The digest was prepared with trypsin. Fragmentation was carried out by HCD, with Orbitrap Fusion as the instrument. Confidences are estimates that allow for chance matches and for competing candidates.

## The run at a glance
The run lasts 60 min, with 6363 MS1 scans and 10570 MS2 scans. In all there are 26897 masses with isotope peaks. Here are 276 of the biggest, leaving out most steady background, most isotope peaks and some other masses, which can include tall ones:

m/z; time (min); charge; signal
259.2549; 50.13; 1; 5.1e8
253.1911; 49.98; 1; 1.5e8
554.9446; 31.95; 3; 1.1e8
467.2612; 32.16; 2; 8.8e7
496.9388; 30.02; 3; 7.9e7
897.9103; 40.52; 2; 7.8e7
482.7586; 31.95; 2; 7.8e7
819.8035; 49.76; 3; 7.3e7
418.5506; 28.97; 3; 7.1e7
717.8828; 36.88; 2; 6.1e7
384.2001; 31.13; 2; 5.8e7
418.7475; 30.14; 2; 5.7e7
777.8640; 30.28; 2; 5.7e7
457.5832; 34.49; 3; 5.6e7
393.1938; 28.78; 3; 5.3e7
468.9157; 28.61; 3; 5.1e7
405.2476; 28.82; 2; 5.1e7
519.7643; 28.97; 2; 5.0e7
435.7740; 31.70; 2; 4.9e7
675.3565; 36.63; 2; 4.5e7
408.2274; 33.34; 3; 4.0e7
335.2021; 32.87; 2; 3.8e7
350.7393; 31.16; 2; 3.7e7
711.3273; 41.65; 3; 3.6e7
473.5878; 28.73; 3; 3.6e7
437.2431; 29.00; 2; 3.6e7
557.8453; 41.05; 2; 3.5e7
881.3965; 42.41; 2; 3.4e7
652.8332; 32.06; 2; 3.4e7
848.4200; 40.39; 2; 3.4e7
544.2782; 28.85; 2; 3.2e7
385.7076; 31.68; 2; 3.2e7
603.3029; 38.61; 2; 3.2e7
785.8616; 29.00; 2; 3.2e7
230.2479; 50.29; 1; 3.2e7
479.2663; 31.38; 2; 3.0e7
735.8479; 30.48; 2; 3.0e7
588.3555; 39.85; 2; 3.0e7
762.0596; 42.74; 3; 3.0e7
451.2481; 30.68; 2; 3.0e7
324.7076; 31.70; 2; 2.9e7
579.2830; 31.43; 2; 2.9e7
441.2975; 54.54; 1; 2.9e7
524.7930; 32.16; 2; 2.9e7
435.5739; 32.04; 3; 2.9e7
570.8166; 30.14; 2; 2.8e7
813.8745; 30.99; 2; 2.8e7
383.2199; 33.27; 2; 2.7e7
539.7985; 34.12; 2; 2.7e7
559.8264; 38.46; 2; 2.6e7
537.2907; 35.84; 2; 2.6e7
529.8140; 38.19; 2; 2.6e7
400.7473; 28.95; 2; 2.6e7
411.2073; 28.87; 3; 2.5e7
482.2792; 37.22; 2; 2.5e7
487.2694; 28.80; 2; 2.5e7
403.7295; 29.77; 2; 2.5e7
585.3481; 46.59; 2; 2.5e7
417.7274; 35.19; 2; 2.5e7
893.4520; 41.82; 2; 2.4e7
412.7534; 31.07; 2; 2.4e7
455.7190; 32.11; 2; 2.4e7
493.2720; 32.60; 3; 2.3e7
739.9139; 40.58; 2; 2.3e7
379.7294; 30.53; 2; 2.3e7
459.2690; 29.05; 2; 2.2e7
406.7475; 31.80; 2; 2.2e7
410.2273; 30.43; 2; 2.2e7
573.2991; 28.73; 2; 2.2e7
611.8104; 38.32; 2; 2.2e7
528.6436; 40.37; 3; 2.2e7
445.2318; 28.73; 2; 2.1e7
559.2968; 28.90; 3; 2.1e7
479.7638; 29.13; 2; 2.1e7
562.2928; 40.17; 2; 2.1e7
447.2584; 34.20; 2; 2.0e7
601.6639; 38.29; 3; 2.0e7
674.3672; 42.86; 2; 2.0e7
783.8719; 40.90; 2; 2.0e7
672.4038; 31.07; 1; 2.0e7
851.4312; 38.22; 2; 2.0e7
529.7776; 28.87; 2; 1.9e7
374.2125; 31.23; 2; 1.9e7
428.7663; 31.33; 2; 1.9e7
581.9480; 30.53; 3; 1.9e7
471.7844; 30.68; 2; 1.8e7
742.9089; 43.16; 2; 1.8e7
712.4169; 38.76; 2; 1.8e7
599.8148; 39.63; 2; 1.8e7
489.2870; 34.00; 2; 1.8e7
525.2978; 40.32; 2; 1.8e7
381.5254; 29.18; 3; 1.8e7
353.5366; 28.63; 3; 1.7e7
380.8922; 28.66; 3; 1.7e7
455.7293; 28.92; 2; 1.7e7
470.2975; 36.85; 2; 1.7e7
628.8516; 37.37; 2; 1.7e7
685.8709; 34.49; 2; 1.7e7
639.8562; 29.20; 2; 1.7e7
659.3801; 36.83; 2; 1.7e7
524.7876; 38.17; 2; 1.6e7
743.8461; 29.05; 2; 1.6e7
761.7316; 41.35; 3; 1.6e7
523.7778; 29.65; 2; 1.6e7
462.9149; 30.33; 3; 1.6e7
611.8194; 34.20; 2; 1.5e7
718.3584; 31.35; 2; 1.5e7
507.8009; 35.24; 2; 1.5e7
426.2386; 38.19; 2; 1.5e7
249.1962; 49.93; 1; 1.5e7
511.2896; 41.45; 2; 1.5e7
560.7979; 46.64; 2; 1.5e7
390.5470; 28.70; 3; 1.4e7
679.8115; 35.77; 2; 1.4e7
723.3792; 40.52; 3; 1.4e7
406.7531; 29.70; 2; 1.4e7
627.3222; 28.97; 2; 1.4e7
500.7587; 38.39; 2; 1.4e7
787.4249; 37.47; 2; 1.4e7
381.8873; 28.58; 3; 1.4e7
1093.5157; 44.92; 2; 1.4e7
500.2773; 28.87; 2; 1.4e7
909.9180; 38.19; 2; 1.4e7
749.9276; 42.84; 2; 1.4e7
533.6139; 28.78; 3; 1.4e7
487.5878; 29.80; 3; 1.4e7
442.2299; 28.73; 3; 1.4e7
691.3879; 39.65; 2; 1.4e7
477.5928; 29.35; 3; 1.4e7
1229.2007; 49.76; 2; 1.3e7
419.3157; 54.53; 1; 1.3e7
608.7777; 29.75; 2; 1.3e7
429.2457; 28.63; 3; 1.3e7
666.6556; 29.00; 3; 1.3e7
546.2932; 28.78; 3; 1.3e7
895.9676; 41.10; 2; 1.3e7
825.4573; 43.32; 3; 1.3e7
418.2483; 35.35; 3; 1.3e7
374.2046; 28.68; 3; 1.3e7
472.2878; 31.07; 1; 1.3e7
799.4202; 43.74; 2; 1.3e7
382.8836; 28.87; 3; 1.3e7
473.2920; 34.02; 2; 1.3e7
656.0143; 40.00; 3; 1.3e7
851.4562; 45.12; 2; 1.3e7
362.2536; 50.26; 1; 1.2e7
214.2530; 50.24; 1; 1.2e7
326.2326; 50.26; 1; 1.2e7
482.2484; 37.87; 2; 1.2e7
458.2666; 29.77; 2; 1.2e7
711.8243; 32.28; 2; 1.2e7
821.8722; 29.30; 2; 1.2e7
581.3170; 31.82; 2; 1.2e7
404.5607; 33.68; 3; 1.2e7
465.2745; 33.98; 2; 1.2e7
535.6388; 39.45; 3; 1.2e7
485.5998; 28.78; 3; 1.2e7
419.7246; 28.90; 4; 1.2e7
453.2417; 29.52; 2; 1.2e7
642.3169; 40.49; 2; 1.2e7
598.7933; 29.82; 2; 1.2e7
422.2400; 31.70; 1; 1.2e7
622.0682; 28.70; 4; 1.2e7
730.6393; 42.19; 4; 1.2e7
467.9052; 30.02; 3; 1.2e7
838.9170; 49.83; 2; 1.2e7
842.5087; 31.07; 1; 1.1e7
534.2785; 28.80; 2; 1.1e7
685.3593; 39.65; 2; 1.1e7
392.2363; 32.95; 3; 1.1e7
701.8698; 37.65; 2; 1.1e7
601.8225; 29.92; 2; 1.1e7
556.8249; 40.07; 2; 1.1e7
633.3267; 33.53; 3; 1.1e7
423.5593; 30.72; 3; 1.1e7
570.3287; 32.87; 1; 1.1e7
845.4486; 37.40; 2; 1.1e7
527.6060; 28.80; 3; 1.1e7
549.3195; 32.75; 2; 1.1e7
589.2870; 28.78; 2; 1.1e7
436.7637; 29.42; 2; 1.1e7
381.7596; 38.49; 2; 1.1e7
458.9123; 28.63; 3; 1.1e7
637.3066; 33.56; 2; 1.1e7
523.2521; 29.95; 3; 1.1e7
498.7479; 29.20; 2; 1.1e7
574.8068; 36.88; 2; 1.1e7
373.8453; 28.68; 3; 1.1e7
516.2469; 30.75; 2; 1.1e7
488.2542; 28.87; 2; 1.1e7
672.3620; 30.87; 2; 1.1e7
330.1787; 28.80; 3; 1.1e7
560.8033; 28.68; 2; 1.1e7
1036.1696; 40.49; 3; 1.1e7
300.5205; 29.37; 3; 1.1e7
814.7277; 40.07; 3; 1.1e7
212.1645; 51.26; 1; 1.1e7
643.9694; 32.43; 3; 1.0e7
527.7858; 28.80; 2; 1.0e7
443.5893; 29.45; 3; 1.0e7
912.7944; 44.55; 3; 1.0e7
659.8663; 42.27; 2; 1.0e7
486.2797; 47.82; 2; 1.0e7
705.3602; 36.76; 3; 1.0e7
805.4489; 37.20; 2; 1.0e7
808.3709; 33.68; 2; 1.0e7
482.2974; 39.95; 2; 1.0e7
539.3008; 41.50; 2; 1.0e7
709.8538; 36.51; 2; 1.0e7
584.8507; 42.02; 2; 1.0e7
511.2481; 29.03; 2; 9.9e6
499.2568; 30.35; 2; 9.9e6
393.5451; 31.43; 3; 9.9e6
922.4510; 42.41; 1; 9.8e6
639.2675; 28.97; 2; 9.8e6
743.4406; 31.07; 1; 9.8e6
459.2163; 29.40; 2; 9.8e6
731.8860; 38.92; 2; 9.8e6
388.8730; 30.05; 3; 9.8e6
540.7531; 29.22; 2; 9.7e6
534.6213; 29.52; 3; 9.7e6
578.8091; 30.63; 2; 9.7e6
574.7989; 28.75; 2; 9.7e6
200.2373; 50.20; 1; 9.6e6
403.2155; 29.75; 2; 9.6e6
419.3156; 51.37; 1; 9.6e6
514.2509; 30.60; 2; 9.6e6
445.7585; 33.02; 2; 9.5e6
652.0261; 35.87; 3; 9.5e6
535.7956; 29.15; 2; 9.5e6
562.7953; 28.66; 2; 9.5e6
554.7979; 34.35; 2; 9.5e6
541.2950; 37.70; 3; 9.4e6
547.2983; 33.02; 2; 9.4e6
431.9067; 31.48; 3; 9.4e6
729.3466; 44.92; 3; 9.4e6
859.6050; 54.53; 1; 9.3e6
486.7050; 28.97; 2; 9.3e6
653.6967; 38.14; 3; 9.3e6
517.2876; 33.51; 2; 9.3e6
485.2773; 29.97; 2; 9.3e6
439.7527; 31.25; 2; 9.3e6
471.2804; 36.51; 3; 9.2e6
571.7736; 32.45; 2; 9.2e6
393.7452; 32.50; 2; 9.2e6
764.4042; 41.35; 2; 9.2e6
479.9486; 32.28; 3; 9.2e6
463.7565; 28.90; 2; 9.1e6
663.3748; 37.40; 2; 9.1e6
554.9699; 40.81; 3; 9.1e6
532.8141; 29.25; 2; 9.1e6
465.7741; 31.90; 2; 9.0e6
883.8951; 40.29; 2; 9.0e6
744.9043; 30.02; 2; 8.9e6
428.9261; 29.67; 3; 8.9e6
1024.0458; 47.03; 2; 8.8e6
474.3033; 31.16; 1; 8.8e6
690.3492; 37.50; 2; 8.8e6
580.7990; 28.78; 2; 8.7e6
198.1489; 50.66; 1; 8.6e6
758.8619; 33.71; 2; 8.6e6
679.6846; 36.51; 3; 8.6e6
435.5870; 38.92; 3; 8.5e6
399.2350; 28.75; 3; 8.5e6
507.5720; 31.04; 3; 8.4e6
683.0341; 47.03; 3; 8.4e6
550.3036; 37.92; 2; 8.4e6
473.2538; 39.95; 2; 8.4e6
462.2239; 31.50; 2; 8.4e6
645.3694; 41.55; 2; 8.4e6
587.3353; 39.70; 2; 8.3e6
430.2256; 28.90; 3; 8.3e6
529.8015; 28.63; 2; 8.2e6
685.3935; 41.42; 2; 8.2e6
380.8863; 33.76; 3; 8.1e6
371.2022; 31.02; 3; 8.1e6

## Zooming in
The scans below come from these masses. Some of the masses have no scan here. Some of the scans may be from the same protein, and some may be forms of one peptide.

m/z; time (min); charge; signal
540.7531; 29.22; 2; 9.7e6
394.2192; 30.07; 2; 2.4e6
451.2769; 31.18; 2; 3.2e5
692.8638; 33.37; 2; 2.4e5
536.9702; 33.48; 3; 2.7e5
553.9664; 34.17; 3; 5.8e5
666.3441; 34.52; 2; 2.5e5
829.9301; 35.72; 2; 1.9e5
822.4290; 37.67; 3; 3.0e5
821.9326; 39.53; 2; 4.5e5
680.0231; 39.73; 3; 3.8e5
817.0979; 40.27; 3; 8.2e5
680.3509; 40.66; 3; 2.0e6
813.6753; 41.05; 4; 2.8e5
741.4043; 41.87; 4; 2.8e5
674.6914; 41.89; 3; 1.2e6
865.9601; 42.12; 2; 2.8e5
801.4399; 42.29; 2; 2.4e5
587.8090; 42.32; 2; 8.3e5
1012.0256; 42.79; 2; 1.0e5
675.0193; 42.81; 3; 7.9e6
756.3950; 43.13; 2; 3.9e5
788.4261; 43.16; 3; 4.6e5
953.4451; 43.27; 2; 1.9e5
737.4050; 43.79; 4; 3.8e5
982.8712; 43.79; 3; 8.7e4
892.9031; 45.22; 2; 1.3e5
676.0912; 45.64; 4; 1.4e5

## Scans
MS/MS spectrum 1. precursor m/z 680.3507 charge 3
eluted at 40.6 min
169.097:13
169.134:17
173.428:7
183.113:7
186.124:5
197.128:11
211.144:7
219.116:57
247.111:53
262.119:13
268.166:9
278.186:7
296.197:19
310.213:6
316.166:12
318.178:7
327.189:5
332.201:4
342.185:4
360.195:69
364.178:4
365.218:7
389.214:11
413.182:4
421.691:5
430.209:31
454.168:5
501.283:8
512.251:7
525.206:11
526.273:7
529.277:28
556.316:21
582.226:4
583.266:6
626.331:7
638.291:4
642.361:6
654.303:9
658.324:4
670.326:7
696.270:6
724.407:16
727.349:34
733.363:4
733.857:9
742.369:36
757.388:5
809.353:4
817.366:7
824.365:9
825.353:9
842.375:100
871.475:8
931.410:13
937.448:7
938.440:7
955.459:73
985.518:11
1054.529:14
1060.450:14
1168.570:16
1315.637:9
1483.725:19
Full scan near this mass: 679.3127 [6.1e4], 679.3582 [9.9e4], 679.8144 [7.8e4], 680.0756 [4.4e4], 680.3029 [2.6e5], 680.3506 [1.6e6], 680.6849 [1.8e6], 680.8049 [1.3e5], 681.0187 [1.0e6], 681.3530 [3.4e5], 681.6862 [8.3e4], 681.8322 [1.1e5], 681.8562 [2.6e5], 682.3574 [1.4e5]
Suggested sequence: M(ox)VLPVPAFNVIN(deam)GGSHAGNK 99%
Explained peaks:
- 842.375: y9
- 955.459: y10
- 360.195: b3
- 219.116: a2
- 247.111: b2
- 742.369: y15^2
- 727.349: y8
- 430.209: PAFN internal
- 529.277: PAFNV internal
- 556.316: b5
- 296.197: b3-CH4SO
- 1483.725: y15
- 169.134: PV-CO internal
- 1168.570: y12
- 724.407: b7
- 1054.529: y11
- 169.097: PA internal
- 262.119: FN internal
- 316.166: PAF internal
- 389.214: y4
- 985.518: b9
- 197.128: PV internal
- 733.857: y15-NH3^2
- 1315.637: y13
- 825.353: y9-NH3
- 824.365: y9-H2O
- 268.166: VPA internal
- 871.475: b8
- 938.440: y10-NH3
- 670.326: y7
- 318.178: y3
- 626.331: PVPAFN internal
- 937.448: y10-H2O
- 365.218: PVPA internal
- 526.273: y5
- 211.144: LP internal
- 183.113: b2-CH4SO
- 642.361: PAFNVI internal
- 310.213: VLP internal
- 421.691: y9^2
- 364.178: y8^2
- 658.324: y13^2
- 342.185: b3-H2O
- 413.182: y9-NH3^2
- 733.363: y15-H2O^2
- 332.201: a3

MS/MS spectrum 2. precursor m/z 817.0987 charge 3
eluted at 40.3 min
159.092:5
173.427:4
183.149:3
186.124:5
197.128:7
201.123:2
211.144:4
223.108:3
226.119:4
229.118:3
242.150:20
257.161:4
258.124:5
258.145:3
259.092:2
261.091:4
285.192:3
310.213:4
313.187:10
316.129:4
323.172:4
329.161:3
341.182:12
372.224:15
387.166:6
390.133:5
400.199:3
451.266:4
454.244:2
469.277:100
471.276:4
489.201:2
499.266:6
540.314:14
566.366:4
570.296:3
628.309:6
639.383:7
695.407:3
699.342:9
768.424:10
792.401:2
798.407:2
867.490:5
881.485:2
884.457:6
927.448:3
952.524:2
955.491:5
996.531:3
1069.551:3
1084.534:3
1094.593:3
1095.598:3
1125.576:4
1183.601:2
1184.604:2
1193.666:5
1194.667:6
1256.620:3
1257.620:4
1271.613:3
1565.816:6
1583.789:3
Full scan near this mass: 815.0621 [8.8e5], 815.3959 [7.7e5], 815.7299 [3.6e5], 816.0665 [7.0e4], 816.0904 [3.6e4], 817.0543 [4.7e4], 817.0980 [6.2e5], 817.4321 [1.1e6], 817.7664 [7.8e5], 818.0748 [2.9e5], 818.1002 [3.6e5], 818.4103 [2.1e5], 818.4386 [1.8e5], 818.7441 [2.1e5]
Suggested sequence: AAVAWEAGKPLVMEEVEVAPPQK 99%
Explained peaks:
- 469.277: y4
- 242.150: b3
- 372.224: y3
- 540.314: y5
- 313.187: b4
- 768.424: y7
- 699.342: b7
- 639.383: y6
- 884.457: b9
- 1565.816: y14
- 1194.667: b12 13C
- 499.266: b5
- 387.166: AWE internal
- 628.309: b6
- 955.491: b18^2
- 159.092: immonium W
- 258.124: AW internal
- 186.124: GK internal
- 867.490: y8
- 390.133: MEE internal
- 1193.666: b12
- 1125.576: y10
- 323.172: PPQ internal
- 1257.620: y11 13C
- 451.266: y4-H2O
- 310.213: PLV internal
- 211.144: PL internal
- 261.091: ME internal
- 226.119: PQ internal
- 257.161: y2-H2O
- 316.129: WE internal
- 258.145: y2-NH3
- 1256.620: y11
- 996.531: y9
- 229.118: EV internal
- 570.296: PLVME internal
- 1095.598: b11 13C
- 285.192: a4
- 1094.593: b11
- 183.149: PL-CO internal
- 489.201: VMEE internal
- 201.123: EV-CO internal
- 259.092: EE internal

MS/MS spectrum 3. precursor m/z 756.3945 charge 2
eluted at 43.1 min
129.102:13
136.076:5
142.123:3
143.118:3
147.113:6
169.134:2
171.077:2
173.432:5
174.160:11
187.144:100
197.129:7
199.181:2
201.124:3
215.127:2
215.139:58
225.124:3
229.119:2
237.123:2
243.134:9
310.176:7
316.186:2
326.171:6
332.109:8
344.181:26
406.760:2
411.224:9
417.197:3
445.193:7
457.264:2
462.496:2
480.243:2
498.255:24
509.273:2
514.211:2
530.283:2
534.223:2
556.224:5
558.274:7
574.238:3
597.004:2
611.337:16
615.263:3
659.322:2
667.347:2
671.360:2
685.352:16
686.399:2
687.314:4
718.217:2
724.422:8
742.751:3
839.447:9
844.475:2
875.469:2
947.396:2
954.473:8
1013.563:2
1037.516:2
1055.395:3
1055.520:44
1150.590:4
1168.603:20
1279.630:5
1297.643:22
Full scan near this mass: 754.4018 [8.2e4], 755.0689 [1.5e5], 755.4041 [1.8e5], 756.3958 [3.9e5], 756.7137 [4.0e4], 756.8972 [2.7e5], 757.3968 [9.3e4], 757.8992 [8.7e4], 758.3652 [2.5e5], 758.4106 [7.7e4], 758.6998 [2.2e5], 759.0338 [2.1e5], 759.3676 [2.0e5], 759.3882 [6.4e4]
Suggested sequence: TLEITDDILSTYK 99%
Explained peaks:
- 187.144: a2
- 215.139: b2
- 1055.520: y9
- 344.181: b3
- 498.255: y4
- 1297.643: y11
- 1168.603: y10
- 611.337: y5
- 129.102: y1-H2O
- 839.447: y7
- 243.134: LE internal
- 411.224: y3
- 954.473: y8
- 724.422: y6
- 332.109: TDD internal
- 197.129: b2-H2O
- 310.176: y2
- 445.193: ITDD internal
- 326.171: b3-H2O
- 147.113: y1
- 136.076: immonium Y
- 1279.630: y11-H2O
- 1150.590: y10-H2O
- 225.124: LE-H2O internal
- 201.124: LS internal
- 316.186: a3
- 1037.516: y9-H2O
- 229.119: DI internal
- 457.264: b4
- 480.243: y4-H2O

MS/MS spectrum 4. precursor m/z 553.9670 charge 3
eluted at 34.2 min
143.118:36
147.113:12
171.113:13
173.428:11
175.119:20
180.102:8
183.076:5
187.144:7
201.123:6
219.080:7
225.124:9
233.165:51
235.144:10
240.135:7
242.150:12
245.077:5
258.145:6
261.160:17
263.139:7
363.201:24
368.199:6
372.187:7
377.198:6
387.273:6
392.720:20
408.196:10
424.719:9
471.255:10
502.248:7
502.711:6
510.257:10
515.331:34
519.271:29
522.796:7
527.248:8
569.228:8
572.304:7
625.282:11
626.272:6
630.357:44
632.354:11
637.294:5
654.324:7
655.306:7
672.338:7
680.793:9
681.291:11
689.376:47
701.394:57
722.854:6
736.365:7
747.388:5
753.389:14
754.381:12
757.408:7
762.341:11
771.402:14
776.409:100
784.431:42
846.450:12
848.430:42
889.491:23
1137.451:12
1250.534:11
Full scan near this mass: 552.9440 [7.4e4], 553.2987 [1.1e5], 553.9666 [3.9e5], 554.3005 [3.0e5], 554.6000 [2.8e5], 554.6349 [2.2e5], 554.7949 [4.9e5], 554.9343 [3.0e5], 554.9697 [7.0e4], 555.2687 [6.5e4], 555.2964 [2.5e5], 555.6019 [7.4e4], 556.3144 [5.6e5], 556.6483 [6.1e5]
Suggested sequence: QATKDAGVISGLNVMR 90%
Explained peaks:
- 776.409: y7
- 689.376: y6
- 519.271: y4
- 889.491: y8
- 175.119: y1
- 771.402: b8
- 753.389: b8-H2O
- 754.381: b8-NH3
- 632.354: y5
- 527.248: b5-NH3
- 372.187: KDAG internal
- 654.324: b7-H2O
- 240.135: ISG-H2O internal
- 672.338: b7
- 757.408: y15-H2O^2
- 655.306: b7-NH3
- 502.248: y4-NH3
- 258.145: ISG internal
- 377.198: b8-H2O^2
- 183.076: b2-NH3

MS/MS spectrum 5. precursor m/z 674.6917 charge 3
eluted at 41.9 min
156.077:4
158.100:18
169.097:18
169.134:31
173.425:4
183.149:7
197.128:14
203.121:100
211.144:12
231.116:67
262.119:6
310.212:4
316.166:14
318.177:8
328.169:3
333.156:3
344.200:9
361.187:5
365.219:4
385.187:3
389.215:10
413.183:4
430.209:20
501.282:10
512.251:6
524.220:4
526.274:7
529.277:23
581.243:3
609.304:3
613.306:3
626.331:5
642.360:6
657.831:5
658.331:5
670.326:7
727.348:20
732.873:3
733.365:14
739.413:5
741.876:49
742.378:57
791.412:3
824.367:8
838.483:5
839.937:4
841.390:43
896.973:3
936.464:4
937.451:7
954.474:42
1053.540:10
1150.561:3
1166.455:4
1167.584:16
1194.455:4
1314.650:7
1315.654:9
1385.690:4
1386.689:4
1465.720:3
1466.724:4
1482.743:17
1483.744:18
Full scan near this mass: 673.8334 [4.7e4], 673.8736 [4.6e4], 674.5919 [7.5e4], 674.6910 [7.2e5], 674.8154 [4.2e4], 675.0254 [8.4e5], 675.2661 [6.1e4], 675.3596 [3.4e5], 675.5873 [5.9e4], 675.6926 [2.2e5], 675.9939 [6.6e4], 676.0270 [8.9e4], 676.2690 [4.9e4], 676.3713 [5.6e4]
Compared with scan 1, this peptide measures about 16.98 Da lighter. Recurring here: that scan's y3, y4, y5, y7 and y8.
Suggested sequence: MVLPVPAFNVINGGSHAGNK 99%
Explained peaks:
- 203.121: a2
- 231.116: b2
- 742.378: y15^2 13C
- 741.876: y15^2
- 841.390: y9
- 954.474: y10
- 169.134: PV-CO internal
- 529.277: PAFNV internal
- 430.209: PAFN internal
- 727.348: y8
- 169.097: PA internal
- 1483.744: y15 13C
- 1482.743: y15
- 1167.584: y12
- 733.365: y15-NH3^2
- 197.128: PV internal
- 316.166: PAF internal
- 211.144: LP internal
- 1053.540: y11
- 389.215: y4
- 344.200: b3
- 1315.654: y13 13C
- 318.177: y3
- 824.367: y9-NH3
- 1314.650: y13
- 526.274: y5
- 183.149: LP-CO internal
- 937.451: y10-NH3
- 670.326: y7
- 262.119: FN internal
- 642.360: PAFNVI internal
- 626.331: PVPAFN internal
- 658.331: y13^2 13C
- 361.187: FNV internal
- 657.831: y13^2
- 936.464: y10-H2O
- 1386.689: y14 13C
- 1466.724: y15-NH3 13C
- 310.212: VLP internal
- 365.219: PVPA internal
- 839.937: y17^2
- 1385.690: y14
- 1465.720: y15-NH3
- 791.412: y16^2
- 1150.561: y12-NH3
- 732.873: y15-H2O^2
- 613.306: y6
- 333.156: AFN internal

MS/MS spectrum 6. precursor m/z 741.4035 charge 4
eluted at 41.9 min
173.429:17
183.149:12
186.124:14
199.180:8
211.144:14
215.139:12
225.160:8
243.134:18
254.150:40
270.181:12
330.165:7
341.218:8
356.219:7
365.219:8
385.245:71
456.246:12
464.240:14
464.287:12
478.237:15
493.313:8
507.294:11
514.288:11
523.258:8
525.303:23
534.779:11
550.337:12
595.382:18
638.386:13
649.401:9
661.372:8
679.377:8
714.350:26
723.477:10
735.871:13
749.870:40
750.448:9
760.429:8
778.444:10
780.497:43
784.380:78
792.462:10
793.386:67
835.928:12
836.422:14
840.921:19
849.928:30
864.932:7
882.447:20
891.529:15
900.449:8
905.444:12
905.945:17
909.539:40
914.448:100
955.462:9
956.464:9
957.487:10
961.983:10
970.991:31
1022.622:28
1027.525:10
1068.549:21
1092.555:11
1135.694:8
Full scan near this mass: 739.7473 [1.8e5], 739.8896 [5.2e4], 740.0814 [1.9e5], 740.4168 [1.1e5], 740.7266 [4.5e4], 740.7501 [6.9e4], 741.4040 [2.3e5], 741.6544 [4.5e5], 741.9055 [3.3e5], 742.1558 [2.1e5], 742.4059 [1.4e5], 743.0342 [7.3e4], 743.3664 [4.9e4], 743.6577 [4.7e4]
Suggested sequence: VGLADKM(ox)SHISTGGGASLELLEGKPLPGVL 98%
Explained peaks:
- 914.448: b19^2
- 784.380: b17-H2O^2
- 385.245: y4
- 793.386: b17^2
- 780.497: y8
- 909.539: y9
- 254.150: PGV internal
- 749.870: b16^2
- 970.991: b20^2
- 849.928: b18^2
- 1022.622: y10
- 714.350: b15^2
- 1068.549: b10
- 840.921: b18-H2O^2
- 243.134: LE internal
- 595.382: y6
- 905.945: b19-H2O^2 13C
- 478.237: b9^2
- 891.529: y9-H2O
- 211.144: PL internal
- 186.124: GK internal
- 183.149: PL-CO internal
- 905.444: b19-H2O^2
- 464.287: PLPGV internal
- 456.246: b5
- 270.181: b3
- 215.139: LE-CO internal
- 534.779: b10^2
- 961.983: b20-H2O^2
- 1027.525: b21^2
- 723.477: y7
- 956.464: b9 13C
- 955.462: b9
- 365.219: PLPG internal
- 341.218: b4
- 356.219: LEL internal
- 330.165: SLE internal

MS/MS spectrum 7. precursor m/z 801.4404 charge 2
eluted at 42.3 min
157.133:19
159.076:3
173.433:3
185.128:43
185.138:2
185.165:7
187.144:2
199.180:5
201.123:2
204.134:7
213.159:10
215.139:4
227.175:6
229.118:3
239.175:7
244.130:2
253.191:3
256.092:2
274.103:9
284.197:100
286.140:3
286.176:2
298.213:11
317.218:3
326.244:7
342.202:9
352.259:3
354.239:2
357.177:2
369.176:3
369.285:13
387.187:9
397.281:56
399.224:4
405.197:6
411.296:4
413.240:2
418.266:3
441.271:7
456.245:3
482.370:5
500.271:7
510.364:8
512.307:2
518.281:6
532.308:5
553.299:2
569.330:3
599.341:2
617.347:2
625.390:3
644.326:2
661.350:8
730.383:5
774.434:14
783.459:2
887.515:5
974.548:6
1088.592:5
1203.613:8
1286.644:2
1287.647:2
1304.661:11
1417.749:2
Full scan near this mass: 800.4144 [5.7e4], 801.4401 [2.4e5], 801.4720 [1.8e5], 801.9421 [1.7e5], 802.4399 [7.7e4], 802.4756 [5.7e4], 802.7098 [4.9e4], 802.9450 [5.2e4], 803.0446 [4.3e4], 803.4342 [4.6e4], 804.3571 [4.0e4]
Suggested sequence: IALTDNSIVEQTLGK 99%
Explained peaks:
- 185.128: b2
- 157.133: a2
- 774.434: y7
- 298.213: b3
- 1304.661: y12
- 342.202: IVE internal
- 1203.613: y11
- 204.134: y2
- 974.548: y9
- 887.515: y8
- 1088.592: y10
- 317.218: y3
- 418.266: y4
- 1287.647: y12-NH3
- 286.176: ALT internal
- 357.177: VEQ internal
- 1417.749: y13
- 644.326: y12-NH3^2
- 1286.644: y12-H2O

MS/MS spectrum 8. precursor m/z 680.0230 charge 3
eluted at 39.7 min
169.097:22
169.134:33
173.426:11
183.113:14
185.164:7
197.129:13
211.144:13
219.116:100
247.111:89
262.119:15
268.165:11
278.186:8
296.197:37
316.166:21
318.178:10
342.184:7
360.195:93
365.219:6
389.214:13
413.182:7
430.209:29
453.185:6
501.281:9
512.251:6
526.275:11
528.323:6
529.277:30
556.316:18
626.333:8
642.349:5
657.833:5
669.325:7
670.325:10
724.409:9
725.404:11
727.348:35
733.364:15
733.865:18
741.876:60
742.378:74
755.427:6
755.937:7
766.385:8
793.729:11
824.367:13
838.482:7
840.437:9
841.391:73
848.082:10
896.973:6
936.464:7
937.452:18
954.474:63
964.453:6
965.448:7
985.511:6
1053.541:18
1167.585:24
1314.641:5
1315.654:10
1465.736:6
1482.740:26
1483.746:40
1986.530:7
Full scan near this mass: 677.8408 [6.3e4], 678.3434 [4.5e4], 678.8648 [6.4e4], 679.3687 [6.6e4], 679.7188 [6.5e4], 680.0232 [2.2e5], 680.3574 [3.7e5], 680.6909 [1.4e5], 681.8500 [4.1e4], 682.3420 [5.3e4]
Against scan 1, this peptide measures about 0.98 Da lighter. Recurring here: that scan's b5, b7, b9, y3, y4, y5, y7 and y8. Moved by the same mass, divided by the ion's charge: that scan's y9 to 841.391, y10 to 954.474, y11 to 1053.541, y12 to 1167.585, y13^2 to 657.833.
Suggested sequence: M(ox)VLPVPAFNVINGGSHAGNK 99%
Explained peaks:
- 219.116: a2
- 360.195: b3
- 247.111: b2
- 742.378: y15^2 13C
- 841.391: y9
- 954.474: y10
- 741.876: y15^2
- 1483.746: y15 13C
- 296.197: b3-CH4SO
- 727.348: y8
- 169.134: PV-CO internal
- 529.277: PAFNV internal
- 430.209: PAFN internal
- 1482.740: y15
- 1167.585: y12
- 169.097: PA internal
- 316.166: PAF internal
- 733.865: y15-NH3^2 13C
- 1053.541: y11
- 556.316: b5
- 937.452: y10-NH3
- 262.119: FN internal
- 733.364: y15-NH3^2
- 183.113: b2-CH4SO
- 389.214: y4
- 197.129: PV internal
- 824.367: y9-NH3
- 211.144: LP internal
- 268.165: VPA internal
- 526.275: y5
- 670.325: y7
- 318.178: y3
- 724.409: b7
- 626.333: PVPAFN internal
- 342.184: b3-H2O
- 936.464: y10-H2O
- 365.219: PVPA internal
- 985.511: b9
- 528.323: a5
- 657.833: y13^2

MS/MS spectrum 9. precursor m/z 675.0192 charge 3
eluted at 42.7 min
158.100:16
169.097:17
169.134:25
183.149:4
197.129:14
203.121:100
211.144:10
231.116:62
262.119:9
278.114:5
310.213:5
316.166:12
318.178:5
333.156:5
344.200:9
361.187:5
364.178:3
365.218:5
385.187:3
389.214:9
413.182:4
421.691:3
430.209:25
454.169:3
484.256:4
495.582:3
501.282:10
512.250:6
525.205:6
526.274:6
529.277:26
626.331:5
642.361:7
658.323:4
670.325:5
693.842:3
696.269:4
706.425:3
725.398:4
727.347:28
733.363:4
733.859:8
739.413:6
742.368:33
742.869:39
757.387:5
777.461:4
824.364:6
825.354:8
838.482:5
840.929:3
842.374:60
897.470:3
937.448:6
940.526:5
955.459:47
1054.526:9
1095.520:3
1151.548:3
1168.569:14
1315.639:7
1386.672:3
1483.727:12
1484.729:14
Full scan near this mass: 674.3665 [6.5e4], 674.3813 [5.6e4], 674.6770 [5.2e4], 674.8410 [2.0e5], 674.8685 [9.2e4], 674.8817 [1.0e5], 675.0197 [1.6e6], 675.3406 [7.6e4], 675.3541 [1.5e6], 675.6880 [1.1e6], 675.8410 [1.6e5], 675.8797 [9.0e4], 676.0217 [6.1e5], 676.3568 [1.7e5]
Against scan 5, this peptide measures about 0.98 Da heavier. The peaks in common include scan 5's b2, b3, y3, y4, y5, y7 and y8. Shifted by that mass: that scan's y9 to 842.374, y10 to 955.459, y11 to 1054.526, y12 to 1168.569, y13 to 1315.639.
Suggested sequence: MVLPVPAFNVIN(deam)GGSHAGNK 99%
Explained peaks:
- 203.121: a2
- 231.116: b2
- 842.374: y9
- 955.459: y10
- 742.869: y15^2 13C
- 742.368: y15^2
- 727.347: y8
- 529.277: PAFNV internal
- 430.209: PAFN internal
- 169.134: PV-CO internal
- 169.097: PA internal
- 1484.729: y15 13C
- 197.129: PV internal
- 1168.569: y12
- 1483.727: y15
- 316.166: PAF internal
- 211.144: LP internal
- 344.200: b3
- 389.214: y4
- 1054.526: y11
- 262.119: FN internal
- 733.859: y15-NH3^2
- 825.354: y9-NH3
- 642.361: PAFNVI internal
- 1315.639: y13
- 937.448: y10-H2O
- 526.274: y5
- 824.364: y9-H2O
- 365.218: PVPA internal
- 626.331: PVPAFN internal
- 670.325: y7
- 361.187: FNV internal
- 310.213: VLP internal
- 318.178: y3
- 333.156: AFN internal
- 413.182: y9-NH3^2
- 183.149: LP-CO internal
- 658.323: y13^2
- 733.363: y15-H2O^2
- 421.691: y9^2
- 1151.548: y12-NH3
- 1386.672: y14
- 364.178: y8^2
- 693.842: y14^2

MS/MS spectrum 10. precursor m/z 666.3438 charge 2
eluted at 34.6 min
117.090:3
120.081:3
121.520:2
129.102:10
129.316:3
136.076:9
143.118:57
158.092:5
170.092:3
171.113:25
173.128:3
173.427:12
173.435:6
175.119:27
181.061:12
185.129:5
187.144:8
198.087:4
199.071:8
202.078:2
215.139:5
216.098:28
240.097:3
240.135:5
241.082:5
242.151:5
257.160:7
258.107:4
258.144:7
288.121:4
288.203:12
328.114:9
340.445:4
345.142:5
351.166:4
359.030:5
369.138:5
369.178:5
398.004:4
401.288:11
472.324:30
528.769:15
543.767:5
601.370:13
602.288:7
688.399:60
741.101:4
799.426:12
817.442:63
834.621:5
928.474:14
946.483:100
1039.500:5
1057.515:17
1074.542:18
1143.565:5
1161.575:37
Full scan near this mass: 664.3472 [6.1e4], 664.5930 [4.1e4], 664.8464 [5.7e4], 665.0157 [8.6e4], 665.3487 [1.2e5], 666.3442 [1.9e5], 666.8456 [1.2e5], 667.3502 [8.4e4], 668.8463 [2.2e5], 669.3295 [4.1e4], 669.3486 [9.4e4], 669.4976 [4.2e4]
Suggested sequence: GLSQEESEALLR 99%
Explained peaks:
- 946.483: y8
- 817.442: y7
- 688.399: y6
- 143.118: a2
- 1161.575: y10
- 472.324: y4
- 216.098: SQ internal
- 175.119: y1
- 171.113: b2
- 1074.542: y9
- 1057.515: y9-NH3
- 528.769: y9-H2O^2
- 928.474: y8-H2O
- 601.370: y5
- 288.203: y2
- 799.426: y7-H2O
- 401.288: y3
- 258.144: b3
- 240.135: b3-H2O
- 369.178: b4-NH3
- 185.129: AL internal
- 158.092: y1-NH3
- 345.142: SQE internal
- 1143.565: y10-H2O
- 258.107: QE internal
- 288.121: SEA internal
- 198.087: SQ-H2O internal
- 240.097: QE-H2O internal

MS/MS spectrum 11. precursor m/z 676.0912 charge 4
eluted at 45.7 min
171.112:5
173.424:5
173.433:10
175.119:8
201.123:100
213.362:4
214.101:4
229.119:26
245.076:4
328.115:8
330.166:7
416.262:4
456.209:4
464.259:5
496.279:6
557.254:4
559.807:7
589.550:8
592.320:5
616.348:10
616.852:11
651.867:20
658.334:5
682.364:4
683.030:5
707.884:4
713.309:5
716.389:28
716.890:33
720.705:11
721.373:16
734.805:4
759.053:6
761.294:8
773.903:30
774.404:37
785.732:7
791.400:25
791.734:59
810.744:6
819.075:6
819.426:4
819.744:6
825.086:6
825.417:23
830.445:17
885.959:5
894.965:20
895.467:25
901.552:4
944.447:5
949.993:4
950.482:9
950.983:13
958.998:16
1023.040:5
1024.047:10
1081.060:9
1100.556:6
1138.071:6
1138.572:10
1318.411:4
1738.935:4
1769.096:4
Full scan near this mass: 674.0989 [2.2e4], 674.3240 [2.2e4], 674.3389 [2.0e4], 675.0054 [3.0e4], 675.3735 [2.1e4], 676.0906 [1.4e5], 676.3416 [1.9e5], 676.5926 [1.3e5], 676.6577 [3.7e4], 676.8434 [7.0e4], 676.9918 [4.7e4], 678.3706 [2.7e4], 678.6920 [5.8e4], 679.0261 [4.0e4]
Suggested sequence: DITPDDKQELDEALQREIQAAFR 99%
Explained peaks:
- 201.123: a2
- 791.734: y20^3 13C
- 774.404: y13^2 13C
- 716.890: y12^2 13C
- 773.903: y13^2
- 716.389: y12^2
- 229.119: b2
- 791.400: y20^3
- 895.467: y15^2 13C
- 651.867: y11^2
- 894.965: y15^2
- 830.445: y14^2
- 958.998: y16^2
- 950.983: y16-NH3^2 13C
- 720.705: y18^3
- 616.852: y10^2 13C
- 616.348: y10^2
- 1138.572: y19^2 13C
- 950.482: y16-NH3^2
- 175.119: y1
- 328.115: PDD internal
- 330.166: b3
- 559.807: y9^2
- 1138.071: y19^2
- 825.086: y21^3
- 759.053: y19^3
- 885.959: y15-H2O^2
- 592.320: y5
- 713.309: PDDKQE internal
- 464.259: y4
- 1023.040: y17^2
- 949.993: y16-H2O^2
- 456.209: PDDK internal
- 682.364: y17^3
- 245.076: DE internal

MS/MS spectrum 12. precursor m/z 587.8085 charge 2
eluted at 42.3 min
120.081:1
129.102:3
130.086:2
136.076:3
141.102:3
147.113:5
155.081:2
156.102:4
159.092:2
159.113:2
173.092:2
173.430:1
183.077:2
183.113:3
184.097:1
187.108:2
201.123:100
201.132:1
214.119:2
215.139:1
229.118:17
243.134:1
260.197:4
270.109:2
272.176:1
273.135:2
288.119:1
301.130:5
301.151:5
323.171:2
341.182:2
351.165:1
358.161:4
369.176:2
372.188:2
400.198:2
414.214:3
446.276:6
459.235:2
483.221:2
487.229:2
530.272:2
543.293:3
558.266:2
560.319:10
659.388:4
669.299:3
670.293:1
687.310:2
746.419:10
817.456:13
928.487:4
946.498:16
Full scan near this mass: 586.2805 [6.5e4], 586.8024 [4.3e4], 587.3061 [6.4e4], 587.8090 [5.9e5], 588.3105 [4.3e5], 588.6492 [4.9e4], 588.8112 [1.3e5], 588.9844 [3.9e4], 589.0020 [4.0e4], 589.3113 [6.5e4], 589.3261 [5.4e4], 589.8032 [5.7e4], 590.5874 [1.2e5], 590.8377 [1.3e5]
Suggested sequence: DIEASVNWLK 99%
Explained peaks:
- 201.123: a2
- 229.118: b2
- 946.498: y8
- 817.456: y7
- 560.319: y4
- 746.419: y6
- 446.276: y3
- 147.113: y1
- 301.151: SVN internal
- 301.130: NW internal
- 358.161: b3
- 928.487: y8-H2O
- 260.197: y2
- 659.388: y5
- 414.214: NWL internal
- 129.102: y1-H2O
- 543.293: y4-NH3
- 487.229: SVNW internal
- 273.135: NW-CO internal
- 130.086: y1-NH3
- 159.092: immonium W
- 159.113: SV-CO internal
- 214.119: VN internal
- 270.109: EAS-H2O internal
- 400.198: VNW internal
- 187.108: SV internal
- 372.188: ASVN internal
- 288.119: EAS internal
- 215.139: IE-CO internal
- 243.134: IE internal

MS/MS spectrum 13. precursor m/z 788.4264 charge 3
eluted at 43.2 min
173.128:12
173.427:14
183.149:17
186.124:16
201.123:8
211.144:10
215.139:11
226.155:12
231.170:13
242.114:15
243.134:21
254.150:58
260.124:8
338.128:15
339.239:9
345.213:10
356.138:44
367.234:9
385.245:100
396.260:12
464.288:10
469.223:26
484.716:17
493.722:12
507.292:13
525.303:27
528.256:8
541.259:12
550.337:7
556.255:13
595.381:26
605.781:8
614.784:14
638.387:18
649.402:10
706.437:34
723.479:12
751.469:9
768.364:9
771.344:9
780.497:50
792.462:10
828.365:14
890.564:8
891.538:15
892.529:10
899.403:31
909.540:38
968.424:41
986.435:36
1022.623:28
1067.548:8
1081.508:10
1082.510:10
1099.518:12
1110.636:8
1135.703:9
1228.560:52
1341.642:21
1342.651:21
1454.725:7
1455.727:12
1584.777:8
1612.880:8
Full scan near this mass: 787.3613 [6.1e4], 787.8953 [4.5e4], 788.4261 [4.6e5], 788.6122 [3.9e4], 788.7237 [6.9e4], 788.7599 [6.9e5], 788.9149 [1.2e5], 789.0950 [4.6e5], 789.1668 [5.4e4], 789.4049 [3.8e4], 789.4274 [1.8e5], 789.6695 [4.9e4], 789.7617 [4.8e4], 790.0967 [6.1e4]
Against scan 6, the neutral mass is about 599.33 Da lighter. Recurring here: that scan's y4, y6, y7, y8, y9 and y10. Moved by the same mass, divided by the ion's charge: scan 6's b9 to 356.138 (b3 here), b10 to 469.223 (b4 here), b17^2 to 493.722 (b11^2 here), b19^2 to 614.784 (b13^2 here).
Suggested sequence: MSHISTGGGASLELLEGKPLPGVL 99%
Explained peaks:
- 385.245: y4
- 254.150: PGV internal
- 1228.560: b13
- 780.497: y8
- 356.138: b3
- 968.424: b11-H2O
- 909.540: y9
- 986.435: b11
- 899.403: b10
- 1022.623: y10
- 469.223: b4
- 595.381: y6
- 1342.651: b14 13C
- 243.134: LE internal
- 1341.642: b14
- 183.149: PL-CO internal
- 484.716: b11-H2O^2
- 186.124: GK internal
- 338.128: b3-H2O
- 614.784: b13^2
- 828.365: b9
- 556.255: b5
- 231.170: y2
- 396.260: GKPL internal
- 226.155: KP internal
- 1099.518: b12
- 1455.727: b15 13C
- 173.128: IS-CO internal
- 541.259: b12-H2O^2
- 723.479: y7
- 493.722: b11^2
- 215.139: LE-CO internal
- 211.144: PL internal
- 1082.510: b12-H2O 13C
- 1081.508: b12-H2O
- 464.288: PLPGV internal
- 339.239: KPL internal
- 771.344: b8
- 1135.703: y11
- 367.234: y4-H2O
- 201.123: IS internal
- 528.256: a5
- 605.781: b13-H2O^2
- 1454.725: b15

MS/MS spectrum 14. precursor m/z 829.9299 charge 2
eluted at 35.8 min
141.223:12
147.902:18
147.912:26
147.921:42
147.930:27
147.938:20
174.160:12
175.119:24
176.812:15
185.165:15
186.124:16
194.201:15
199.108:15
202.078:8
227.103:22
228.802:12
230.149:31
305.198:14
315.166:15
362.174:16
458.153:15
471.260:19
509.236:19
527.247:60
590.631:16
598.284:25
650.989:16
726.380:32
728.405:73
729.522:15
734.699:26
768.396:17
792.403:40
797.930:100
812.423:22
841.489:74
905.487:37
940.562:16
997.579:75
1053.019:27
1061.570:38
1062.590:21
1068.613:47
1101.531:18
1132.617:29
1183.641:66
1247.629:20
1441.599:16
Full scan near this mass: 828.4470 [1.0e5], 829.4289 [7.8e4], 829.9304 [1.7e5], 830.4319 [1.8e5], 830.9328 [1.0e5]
Suggested sequence: (pyro)-QATKDAGVISGLNVM(ox)R 90%
Explained peaks:
- 797.930: precursor-CH4SO^2
- 997.579: y10-CH4SO
- 841.489: y8-CH4SO
- 728.405: y7-CH4SO
- 1183.641: y12-CH4SO
- 527.247: b5
- 1068.613: y11-CH4SO
- 792.403: y7
- 1061.570: y10
- 905.487: y8
- 1132.617: y11
- 598.284: b6
- 175.119: y1
- 509.236: b5-H2O
- 940.562: y9-CH4SO
- 315.166: KDA internal

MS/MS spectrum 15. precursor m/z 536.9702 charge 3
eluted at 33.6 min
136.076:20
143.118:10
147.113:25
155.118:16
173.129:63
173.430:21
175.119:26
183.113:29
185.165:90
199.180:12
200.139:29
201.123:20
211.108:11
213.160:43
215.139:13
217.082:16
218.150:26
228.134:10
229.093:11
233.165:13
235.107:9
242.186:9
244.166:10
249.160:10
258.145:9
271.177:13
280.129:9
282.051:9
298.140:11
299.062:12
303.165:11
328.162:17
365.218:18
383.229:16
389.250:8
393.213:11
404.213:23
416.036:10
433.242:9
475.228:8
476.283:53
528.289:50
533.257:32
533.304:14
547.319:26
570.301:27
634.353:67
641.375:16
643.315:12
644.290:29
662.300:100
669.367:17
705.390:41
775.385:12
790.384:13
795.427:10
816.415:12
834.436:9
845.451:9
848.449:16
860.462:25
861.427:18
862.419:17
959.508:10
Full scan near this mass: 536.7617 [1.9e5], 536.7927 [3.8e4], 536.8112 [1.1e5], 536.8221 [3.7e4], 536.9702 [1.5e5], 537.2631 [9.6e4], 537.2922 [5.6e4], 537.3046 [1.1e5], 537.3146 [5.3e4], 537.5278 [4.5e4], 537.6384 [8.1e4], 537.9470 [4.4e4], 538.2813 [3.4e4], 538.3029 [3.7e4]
Suggested sequence: IKYIGLSEASASTIR 50%; alternatively IKYIGISEASASTIR 50%
Leucine and isoleucine cannot be told apart here.
Explained peaks (first sequence):
- 634.353: y6
- 476.283: y4
- 705.390: y7
- 547.319: y5
- 175.119: y1
- 136.076: immonium Y
- 271.177: y2-NH3
- 816.415: y8-H2O
- 834.436: y8
- 258.145: GLS internal
- 242.186: b2
- 389.250: y3

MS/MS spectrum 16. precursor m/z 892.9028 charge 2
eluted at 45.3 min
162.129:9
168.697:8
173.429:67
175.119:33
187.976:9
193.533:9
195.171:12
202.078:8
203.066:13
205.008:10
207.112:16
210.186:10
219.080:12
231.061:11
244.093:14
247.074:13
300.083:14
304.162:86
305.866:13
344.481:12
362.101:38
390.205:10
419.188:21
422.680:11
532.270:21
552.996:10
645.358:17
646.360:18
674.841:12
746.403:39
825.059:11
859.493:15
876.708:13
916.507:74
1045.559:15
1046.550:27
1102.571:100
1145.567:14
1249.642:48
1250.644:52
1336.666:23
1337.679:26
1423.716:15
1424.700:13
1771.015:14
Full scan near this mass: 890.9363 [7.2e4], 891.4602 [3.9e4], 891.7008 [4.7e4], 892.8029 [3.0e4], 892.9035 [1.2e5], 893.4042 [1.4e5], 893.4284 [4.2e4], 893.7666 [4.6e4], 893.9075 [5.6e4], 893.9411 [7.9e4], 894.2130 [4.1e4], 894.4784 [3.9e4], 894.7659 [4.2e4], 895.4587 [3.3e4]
Suggested sequence: MDDSSFGEGLTLLDER 99%
Explained peaks:
- 1102.571: y10
- 304.162: y2
- 916.507: y8
- 1250.644: y11 13C
- 1249.642: y11
- 746.403: y6
- 362.101: b3
- 175.119: y1
- 1337.679: y12 13C
- 1336.666: y12
- 532.270: y4
- 419.188: y3
- 645.358: y5
- 1423.716: y13
- 859.493: y7
- 1045.559: y9
- 244.093: GEG internal
- 247.074: b2
- 203.066: DS internal
- 219.080: a2
- 231.061: DD internal

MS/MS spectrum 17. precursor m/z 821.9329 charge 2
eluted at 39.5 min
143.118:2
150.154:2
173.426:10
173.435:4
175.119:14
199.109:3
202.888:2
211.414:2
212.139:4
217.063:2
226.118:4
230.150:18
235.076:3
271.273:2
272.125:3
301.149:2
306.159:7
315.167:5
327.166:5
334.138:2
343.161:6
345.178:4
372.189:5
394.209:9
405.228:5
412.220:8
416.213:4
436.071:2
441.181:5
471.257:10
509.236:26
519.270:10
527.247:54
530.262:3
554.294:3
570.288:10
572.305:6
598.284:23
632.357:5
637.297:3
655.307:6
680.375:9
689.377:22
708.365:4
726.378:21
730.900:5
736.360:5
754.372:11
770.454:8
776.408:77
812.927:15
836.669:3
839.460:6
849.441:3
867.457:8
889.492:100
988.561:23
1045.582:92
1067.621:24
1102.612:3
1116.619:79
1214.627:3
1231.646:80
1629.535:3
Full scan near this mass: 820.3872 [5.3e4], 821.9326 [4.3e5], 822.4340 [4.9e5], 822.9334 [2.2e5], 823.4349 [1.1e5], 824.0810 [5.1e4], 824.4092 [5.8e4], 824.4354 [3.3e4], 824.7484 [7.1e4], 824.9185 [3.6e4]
Against scan 14, this peptide measures about 15.99 Da lighter. The peaks in common include scan 14's b5, b6 and y1. Moved by the same mass: scan 14's y7 to 776.408, y8 to 889.492, y10 to 1045.582, y11 to 1116.619.
Suggested sequence: (pyro)-QATKDAGVISGLNVMR 99%
Explained peaks:
- 889.492: y8
- 1045.582: y10
- 1231.646: y12
- 1116.619: y11
- 776.408: y7
- 527.247: b5
- 509.236: b5-H2O
- 598.284: b6
- 988.561: y9
- 689.377: y6
- 726.378: a8
- 230.150: TK internal
- 812.927: precursor-H2O^2
- 175.119: y1
- 754.372: b8
- 519.270: y4
- 570.288: a6
- 680.375: y13^2
- 394.209: b4-H2O
- 412.220: b4
- 867.457: b9
- 306.159: y2
- 655.307: b7
- 343.161: DAGV internal
- 839.460: a9
- 405.228: y3
- 327.166: TKD-H2O internal
- 730.900: y14^2
- 736.360: b8-H2O
- 315.167: KDA internal
- 632.357: y5
- 372.189: KDAG internal
- 212.139: TK-H2O internal
- 345.178: TKD internal
- 416.213: ATKD internal
- 637.297: b7-H2O
- 1214.627: y12-NH3
- 849.441: b9-H2O

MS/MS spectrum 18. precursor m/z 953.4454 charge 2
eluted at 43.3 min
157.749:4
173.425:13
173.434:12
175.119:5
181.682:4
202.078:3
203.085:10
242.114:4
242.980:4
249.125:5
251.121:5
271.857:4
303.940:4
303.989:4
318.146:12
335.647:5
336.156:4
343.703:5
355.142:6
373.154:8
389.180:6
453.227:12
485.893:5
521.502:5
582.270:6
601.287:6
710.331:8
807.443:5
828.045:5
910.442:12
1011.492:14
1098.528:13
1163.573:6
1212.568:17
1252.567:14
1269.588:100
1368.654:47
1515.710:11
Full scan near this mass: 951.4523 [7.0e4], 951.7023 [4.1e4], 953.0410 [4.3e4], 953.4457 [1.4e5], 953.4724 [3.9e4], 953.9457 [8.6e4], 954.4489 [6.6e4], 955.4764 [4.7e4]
Suggested sequence: MASTFVGNSTSIQEMFR 99%
Explained peaks:
- 1269.588: y11
- 1368.654: y12
- 1212.568: y10
- 1011.492: y8
- 1252.567: y11-NH3
- 1098.528: y9
- 910.442: y7
- 453.227: y3
- 318.146: STF-H2O internal
- 203.085: b2
- 373.154: b4-H2O
- 710.331: y5
- 582.270: y4
- 249.125: TF internal
- 175.119: y1
- 336.156: STF internal

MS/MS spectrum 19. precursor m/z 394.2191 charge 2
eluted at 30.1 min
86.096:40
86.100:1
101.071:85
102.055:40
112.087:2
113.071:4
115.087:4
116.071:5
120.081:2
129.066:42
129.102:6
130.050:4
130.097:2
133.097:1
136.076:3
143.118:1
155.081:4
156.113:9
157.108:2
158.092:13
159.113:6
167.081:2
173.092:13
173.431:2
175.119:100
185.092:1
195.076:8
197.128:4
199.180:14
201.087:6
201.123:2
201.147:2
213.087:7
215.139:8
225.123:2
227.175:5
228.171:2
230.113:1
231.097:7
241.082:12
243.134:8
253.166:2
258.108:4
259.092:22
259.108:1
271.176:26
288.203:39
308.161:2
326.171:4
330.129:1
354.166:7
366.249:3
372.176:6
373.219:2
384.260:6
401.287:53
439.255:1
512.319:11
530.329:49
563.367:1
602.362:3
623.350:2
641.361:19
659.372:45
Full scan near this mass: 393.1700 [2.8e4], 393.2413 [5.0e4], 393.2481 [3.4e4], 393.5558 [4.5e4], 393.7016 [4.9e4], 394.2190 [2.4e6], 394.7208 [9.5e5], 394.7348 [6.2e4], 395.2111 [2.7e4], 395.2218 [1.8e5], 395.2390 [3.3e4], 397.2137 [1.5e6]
Suggested sequence: GAEELIR 95%
Explained peaks:
- 175.119: y1
- 101.071: a2
- 401.287: y3
- 530.329: y4
- 659.372: y5
- 129.066: b2
- 86.096: immonium L/I
- 102.055: immonium E
- 288.203: y2
- 271.176: y2-NH3
- 259.092: EE internal
- 641.361: y5-H2O
- 199.180: LI-CO internal
- 158.092: y1-NH3
- 173.092: AE-CO internal
- 241.082: EE-H2O internal
- 512.319: y4-H2O
- 215.139: EL-CO internal
- 243.134: EL internal
- 231.097: EE-CO internal
- 354.166: EEL-H2O internal
- 372.176: EEL internal
- 201.087: AE internal
- 384.260: y3-NH3
- 227.175: LI internal
- 258.108: b3
- 112.087: immonium R-NH3
- 225.123: EL-H2O internal
- 157.108: y1-H2O
- 330.129: AEE internal
- 230.113: a3

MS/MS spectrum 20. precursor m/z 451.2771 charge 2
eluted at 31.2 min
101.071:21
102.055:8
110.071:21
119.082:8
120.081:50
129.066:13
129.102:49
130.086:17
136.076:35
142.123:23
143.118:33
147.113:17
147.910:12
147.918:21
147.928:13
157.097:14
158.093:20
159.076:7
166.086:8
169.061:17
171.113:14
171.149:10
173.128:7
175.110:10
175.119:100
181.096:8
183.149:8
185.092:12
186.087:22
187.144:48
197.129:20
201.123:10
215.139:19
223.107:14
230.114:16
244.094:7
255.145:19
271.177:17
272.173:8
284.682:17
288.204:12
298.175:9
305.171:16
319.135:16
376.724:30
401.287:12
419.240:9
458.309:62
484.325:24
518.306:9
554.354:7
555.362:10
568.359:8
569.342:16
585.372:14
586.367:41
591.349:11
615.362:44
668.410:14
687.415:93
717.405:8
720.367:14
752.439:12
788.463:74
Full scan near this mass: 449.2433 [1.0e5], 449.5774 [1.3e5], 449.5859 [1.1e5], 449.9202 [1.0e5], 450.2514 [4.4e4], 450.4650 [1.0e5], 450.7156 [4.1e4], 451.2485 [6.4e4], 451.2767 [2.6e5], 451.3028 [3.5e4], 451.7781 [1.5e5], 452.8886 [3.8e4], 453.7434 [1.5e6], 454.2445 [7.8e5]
Suggested sequence: ITTQGLIR 99%
Explained peaks:
- 175.119: y1
- 687.415: y6
- 788.463: y7
- 458.309: y4
- 187.144: a2
- 586.367: y5
- 101.071: immonium Q
- 197.129: b2-H2O
- 158.093: y1-NH3
- 215.139: b2
- 271.177: y2-NH3
- 569.342: y5-NH3
- 401.287: y3
- 288.204: y2
- 298.175: b3-H2O

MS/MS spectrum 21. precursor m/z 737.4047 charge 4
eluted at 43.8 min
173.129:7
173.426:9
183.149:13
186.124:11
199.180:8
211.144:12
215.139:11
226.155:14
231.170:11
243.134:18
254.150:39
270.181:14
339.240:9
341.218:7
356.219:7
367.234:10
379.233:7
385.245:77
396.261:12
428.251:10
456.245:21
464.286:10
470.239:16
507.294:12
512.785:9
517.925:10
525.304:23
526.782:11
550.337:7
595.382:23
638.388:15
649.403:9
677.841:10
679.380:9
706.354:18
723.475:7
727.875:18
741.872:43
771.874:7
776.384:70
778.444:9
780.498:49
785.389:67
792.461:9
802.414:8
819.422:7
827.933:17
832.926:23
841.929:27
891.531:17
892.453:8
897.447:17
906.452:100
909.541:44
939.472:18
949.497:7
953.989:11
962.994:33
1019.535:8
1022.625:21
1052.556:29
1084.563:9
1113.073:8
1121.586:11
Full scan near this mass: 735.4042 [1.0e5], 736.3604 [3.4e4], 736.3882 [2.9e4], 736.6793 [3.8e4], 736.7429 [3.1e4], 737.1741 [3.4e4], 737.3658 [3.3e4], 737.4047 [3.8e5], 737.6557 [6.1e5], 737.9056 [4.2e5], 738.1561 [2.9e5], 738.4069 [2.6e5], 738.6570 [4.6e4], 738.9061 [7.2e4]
Relative to scan 6, this peptide measures about 16.00 Da lighter. Recurring here: that scan's b4, b5, y4, y6, y7, y8, y9 and y10. Shifted by that mass, divided by the ion's charge: that scan's b9 to 939.472, b9^2 to 470.239, b10 to 1052.556, b10^2 to 526.782, b15^2 to 706.354.
Suggested sequence: VGLADKMSHISTGGGASLELLEGKPLPGVL 99%
Explained peaks:
- 906.452: b19^2
- 385.245: y4
- 776.384: b17-H2O^2
- 785.389: b17^2
- 780.498: y8
- 909.541: y9
- 741.872: b16^2
- 254.150: PGV internal
- 962.994: b20^2
- 1052.556: b10
- 841.929: b18^2
- 595.382: y6
- 832.926: b18-H2O^2
- 1022.625: y10
- 456.245: b5
- 243.134: LE internal
- 939.472: b9
- 706.354: b15^2
- 891.531: y9-H2O
- 897.447: b19-H2O^2
- 470.239: b9^2
- 270.181: b3
- 226.155: KP internal
- 183.149: PL-CO internal
- 211.144: PL internal
- 396.261: GKPL internal
- 953.989: b20-H2O^2
- 1121.586: b11-H2O
- 231.170: y2
- 186.124: GK internal
- 215.139: LE-CO internal
- 526.782: b10^2
- 677.841: b14^2
- 464.286: PLPGV internal
- 367.234: y4-H2O
- 428.251: a5
- 339.240: KPL internal
- 1019.535: b21^2
- 802.414: b8
- 341.218: b4
- 723.475: y7
- 356.219: LEL internal

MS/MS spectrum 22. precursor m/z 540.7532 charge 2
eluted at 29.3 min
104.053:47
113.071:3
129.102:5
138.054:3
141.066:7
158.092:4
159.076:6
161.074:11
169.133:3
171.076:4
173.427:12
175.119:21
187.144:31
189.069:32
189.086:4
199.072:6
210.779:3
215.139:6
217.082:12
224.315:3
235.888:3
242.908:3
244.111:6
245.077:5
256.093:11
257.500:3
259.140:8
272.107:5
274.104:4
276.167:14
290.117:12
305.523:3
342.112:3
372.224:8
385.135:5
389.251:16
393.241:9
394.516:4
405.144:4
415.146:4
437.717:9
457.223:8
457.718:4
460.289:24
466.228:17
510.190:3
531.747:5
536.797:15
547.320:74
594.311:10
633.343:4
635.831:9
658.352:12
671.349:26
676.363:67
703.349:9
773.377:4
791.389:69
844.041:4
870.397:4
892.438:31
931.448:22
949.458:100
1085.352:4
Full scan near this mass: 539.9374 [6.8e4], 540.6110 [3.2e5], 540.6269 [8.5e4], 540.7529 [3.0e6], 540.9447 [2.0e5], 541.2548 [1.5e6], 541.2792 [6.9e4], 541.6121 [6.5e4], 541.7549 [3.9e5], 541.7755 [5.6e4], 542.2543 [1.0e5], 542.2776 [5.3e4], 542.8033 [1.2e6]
Suggested sequence: MGTDESALTR 99%
Explained peaks:
- 949.458: y9
- 547.320: y5
- 791.389: y7
- 676.363: y6
- 104.053: immonium M
- 189.069: b2
- 187.144: LT-CO internal
- 892.438: y8
- 460.289: y4
- 931.448: y9-H2O
- 175.119: y1
- 466.228: y9-H2O^2
- 389.251: y3
- 276.167: y2
- 217.082: TD internal
- 290.117: b3
- 658.352: y6-H2O
- 256.093: GTD-H2O internal
- 161.074: a2
- 437.717: y8-H2O^2
- 259.140: y2-NH3
- 372.224: y3-NH3
- 141.066: GT-H2O internal
- 159.076: GT internal
- 199.072: TD-H2O internal
- 215.139: LT internal
- 245.077: DE internal
- 272.107: b3-H2O
- 531.747: precursor-H2O^2
- 158.092: y1-NH3
- 405.144: b4
- 189.086: TD-CO internal
- 773.377: y7-H2O
- 274.104: GTD internal

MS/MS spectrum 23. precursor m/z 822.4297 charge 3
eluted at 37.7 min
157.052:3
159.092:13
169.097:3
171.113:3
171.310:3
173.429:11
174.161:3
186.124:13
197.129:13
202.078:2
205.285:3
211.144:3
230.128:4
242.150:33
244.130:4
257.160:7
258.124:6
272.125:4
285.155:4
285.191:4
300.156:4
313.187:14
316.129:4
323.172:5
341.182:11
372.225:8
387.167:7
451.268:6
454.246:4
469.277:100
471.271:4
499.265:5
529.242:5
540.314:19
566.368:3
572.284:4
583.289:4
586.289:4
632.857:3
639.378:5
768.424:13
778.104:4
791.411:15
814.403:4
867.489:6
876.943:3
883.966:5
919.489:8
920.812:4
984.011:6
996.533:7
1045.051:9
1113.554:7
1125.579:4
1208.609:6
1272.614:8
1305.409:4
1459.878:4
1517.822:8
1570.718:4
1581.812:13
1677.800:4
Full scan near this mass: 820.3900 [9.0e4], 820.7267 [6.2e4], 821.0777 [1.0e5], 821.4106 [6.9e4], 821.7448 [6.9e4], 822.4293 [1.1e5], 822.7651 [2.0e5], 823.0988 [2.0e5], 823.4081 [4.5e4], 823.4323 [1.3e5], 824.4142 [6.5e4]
Relative to scan 2, this peptide measures about 15.99 Da heavier. The peaks in common include scan 2's y3, y4, y5, y6, y7, y8, y9 and y10. Shifted by that mass: that scan's y11 to 1272.614, y14 to 1581.812.
Suggested sequence: AAVAWEAGKPLVM(ox)EEVEVAPPQK 99%
Explained peaks:
- 469.277: y4
- 242.150: b3
- 540.314: y5
- 791.411: y14^2
- 313.187: b4
- 1581.812: y14
- 186.124: GK internal
- 159.092: immonium W
- 768.424: y7
- 372.225: y3
- 1517.822: y14-CH4SO
- 1272.614: y11
- 919.489: y17^2
- 257.160: y2-H2O
- 387.167: AWE internal
- 996.533: y9
- 867.489: y8
- 984.011: y18^2
- 258.124: AW internal
- 1208.609: y11-CH4SO
- 451.268: y4-H2O
- 883.966: y16^2
- 639.378: y6
- 499.265: b5
- 323.172: PPQ internal
- 285.191: a4
- 316.129: WE internal
- 471.271: a5
- 586.289: PLVM(ox)E internal
- 300.156: EVA internal
- 1125.579: y10
- 230.128: AW-CO internal
- 171.113: AV internal
- 211.144: PL internal
- 169.097: AP internal

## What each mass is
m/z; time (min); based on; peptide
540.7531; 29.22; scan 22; MGTDESALTR
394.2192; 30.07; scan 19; GAEELIR
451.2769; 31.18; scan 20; ITTQGLIR
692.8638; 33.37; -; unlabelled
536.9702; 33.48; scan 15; IKYIGLSEASASTIR (I or L uncertain)
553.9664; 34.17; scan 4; QATKDAGVISGLNVMR
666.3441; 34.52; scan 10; GLSQEESEALLR
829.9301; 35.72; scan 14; (pyro)-QATKDAGVISGLNVM(ox)R
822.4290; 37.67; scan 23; AAVAWEAGKPLVM(ox)EEVEVAPPQK
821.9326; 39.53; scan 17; (pyro)-QATKDAGVISGLNVMR
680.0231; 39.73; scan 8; M(ox)VLPVPAFNVINGGSHAGNK
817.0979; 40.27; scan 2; AAVAWEAGKPLVMEEVEVAPPQK
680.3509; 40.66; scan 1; M(ox)VLPVPAFNVIN(deam)GGSHAGNK
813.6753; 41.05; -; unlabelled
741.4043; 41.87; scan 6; VGLADKM(ox)SHISTGGGASLELLEGKPLPGVL
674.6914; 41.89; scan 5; MVLPVPAFNVINGGSHAGNK
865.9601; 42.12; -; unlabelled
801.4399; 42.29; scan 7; IALTDNSIVEQTLGK
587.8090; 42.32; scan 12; DIEASVNWLK
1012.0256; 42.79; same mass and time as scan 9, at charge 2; MVLPVPAFNVIN(deam)GGSHAGNK
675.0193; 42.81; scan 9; MVLPVPAFNVIN(deam)GGSHAGNK
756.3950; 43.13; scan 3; TLEITDDILSTYK
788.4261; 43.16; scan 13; MSHISTGGGASLELLEGKPLPGVL
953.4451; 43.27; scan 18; MASTFVGNSTSIQEMFR
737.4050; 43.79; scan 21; VGLADKMSHISTGGGASLELLEGKPLPGVL
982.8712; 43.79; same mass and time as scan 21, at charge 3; VGLADKMSHISTGGGASLELLEGKPLPGVL
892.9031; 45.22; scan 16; MDDSSFGEGLTLLDER
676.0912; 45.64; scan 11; DITPDDKQELDEALQREIQAAFR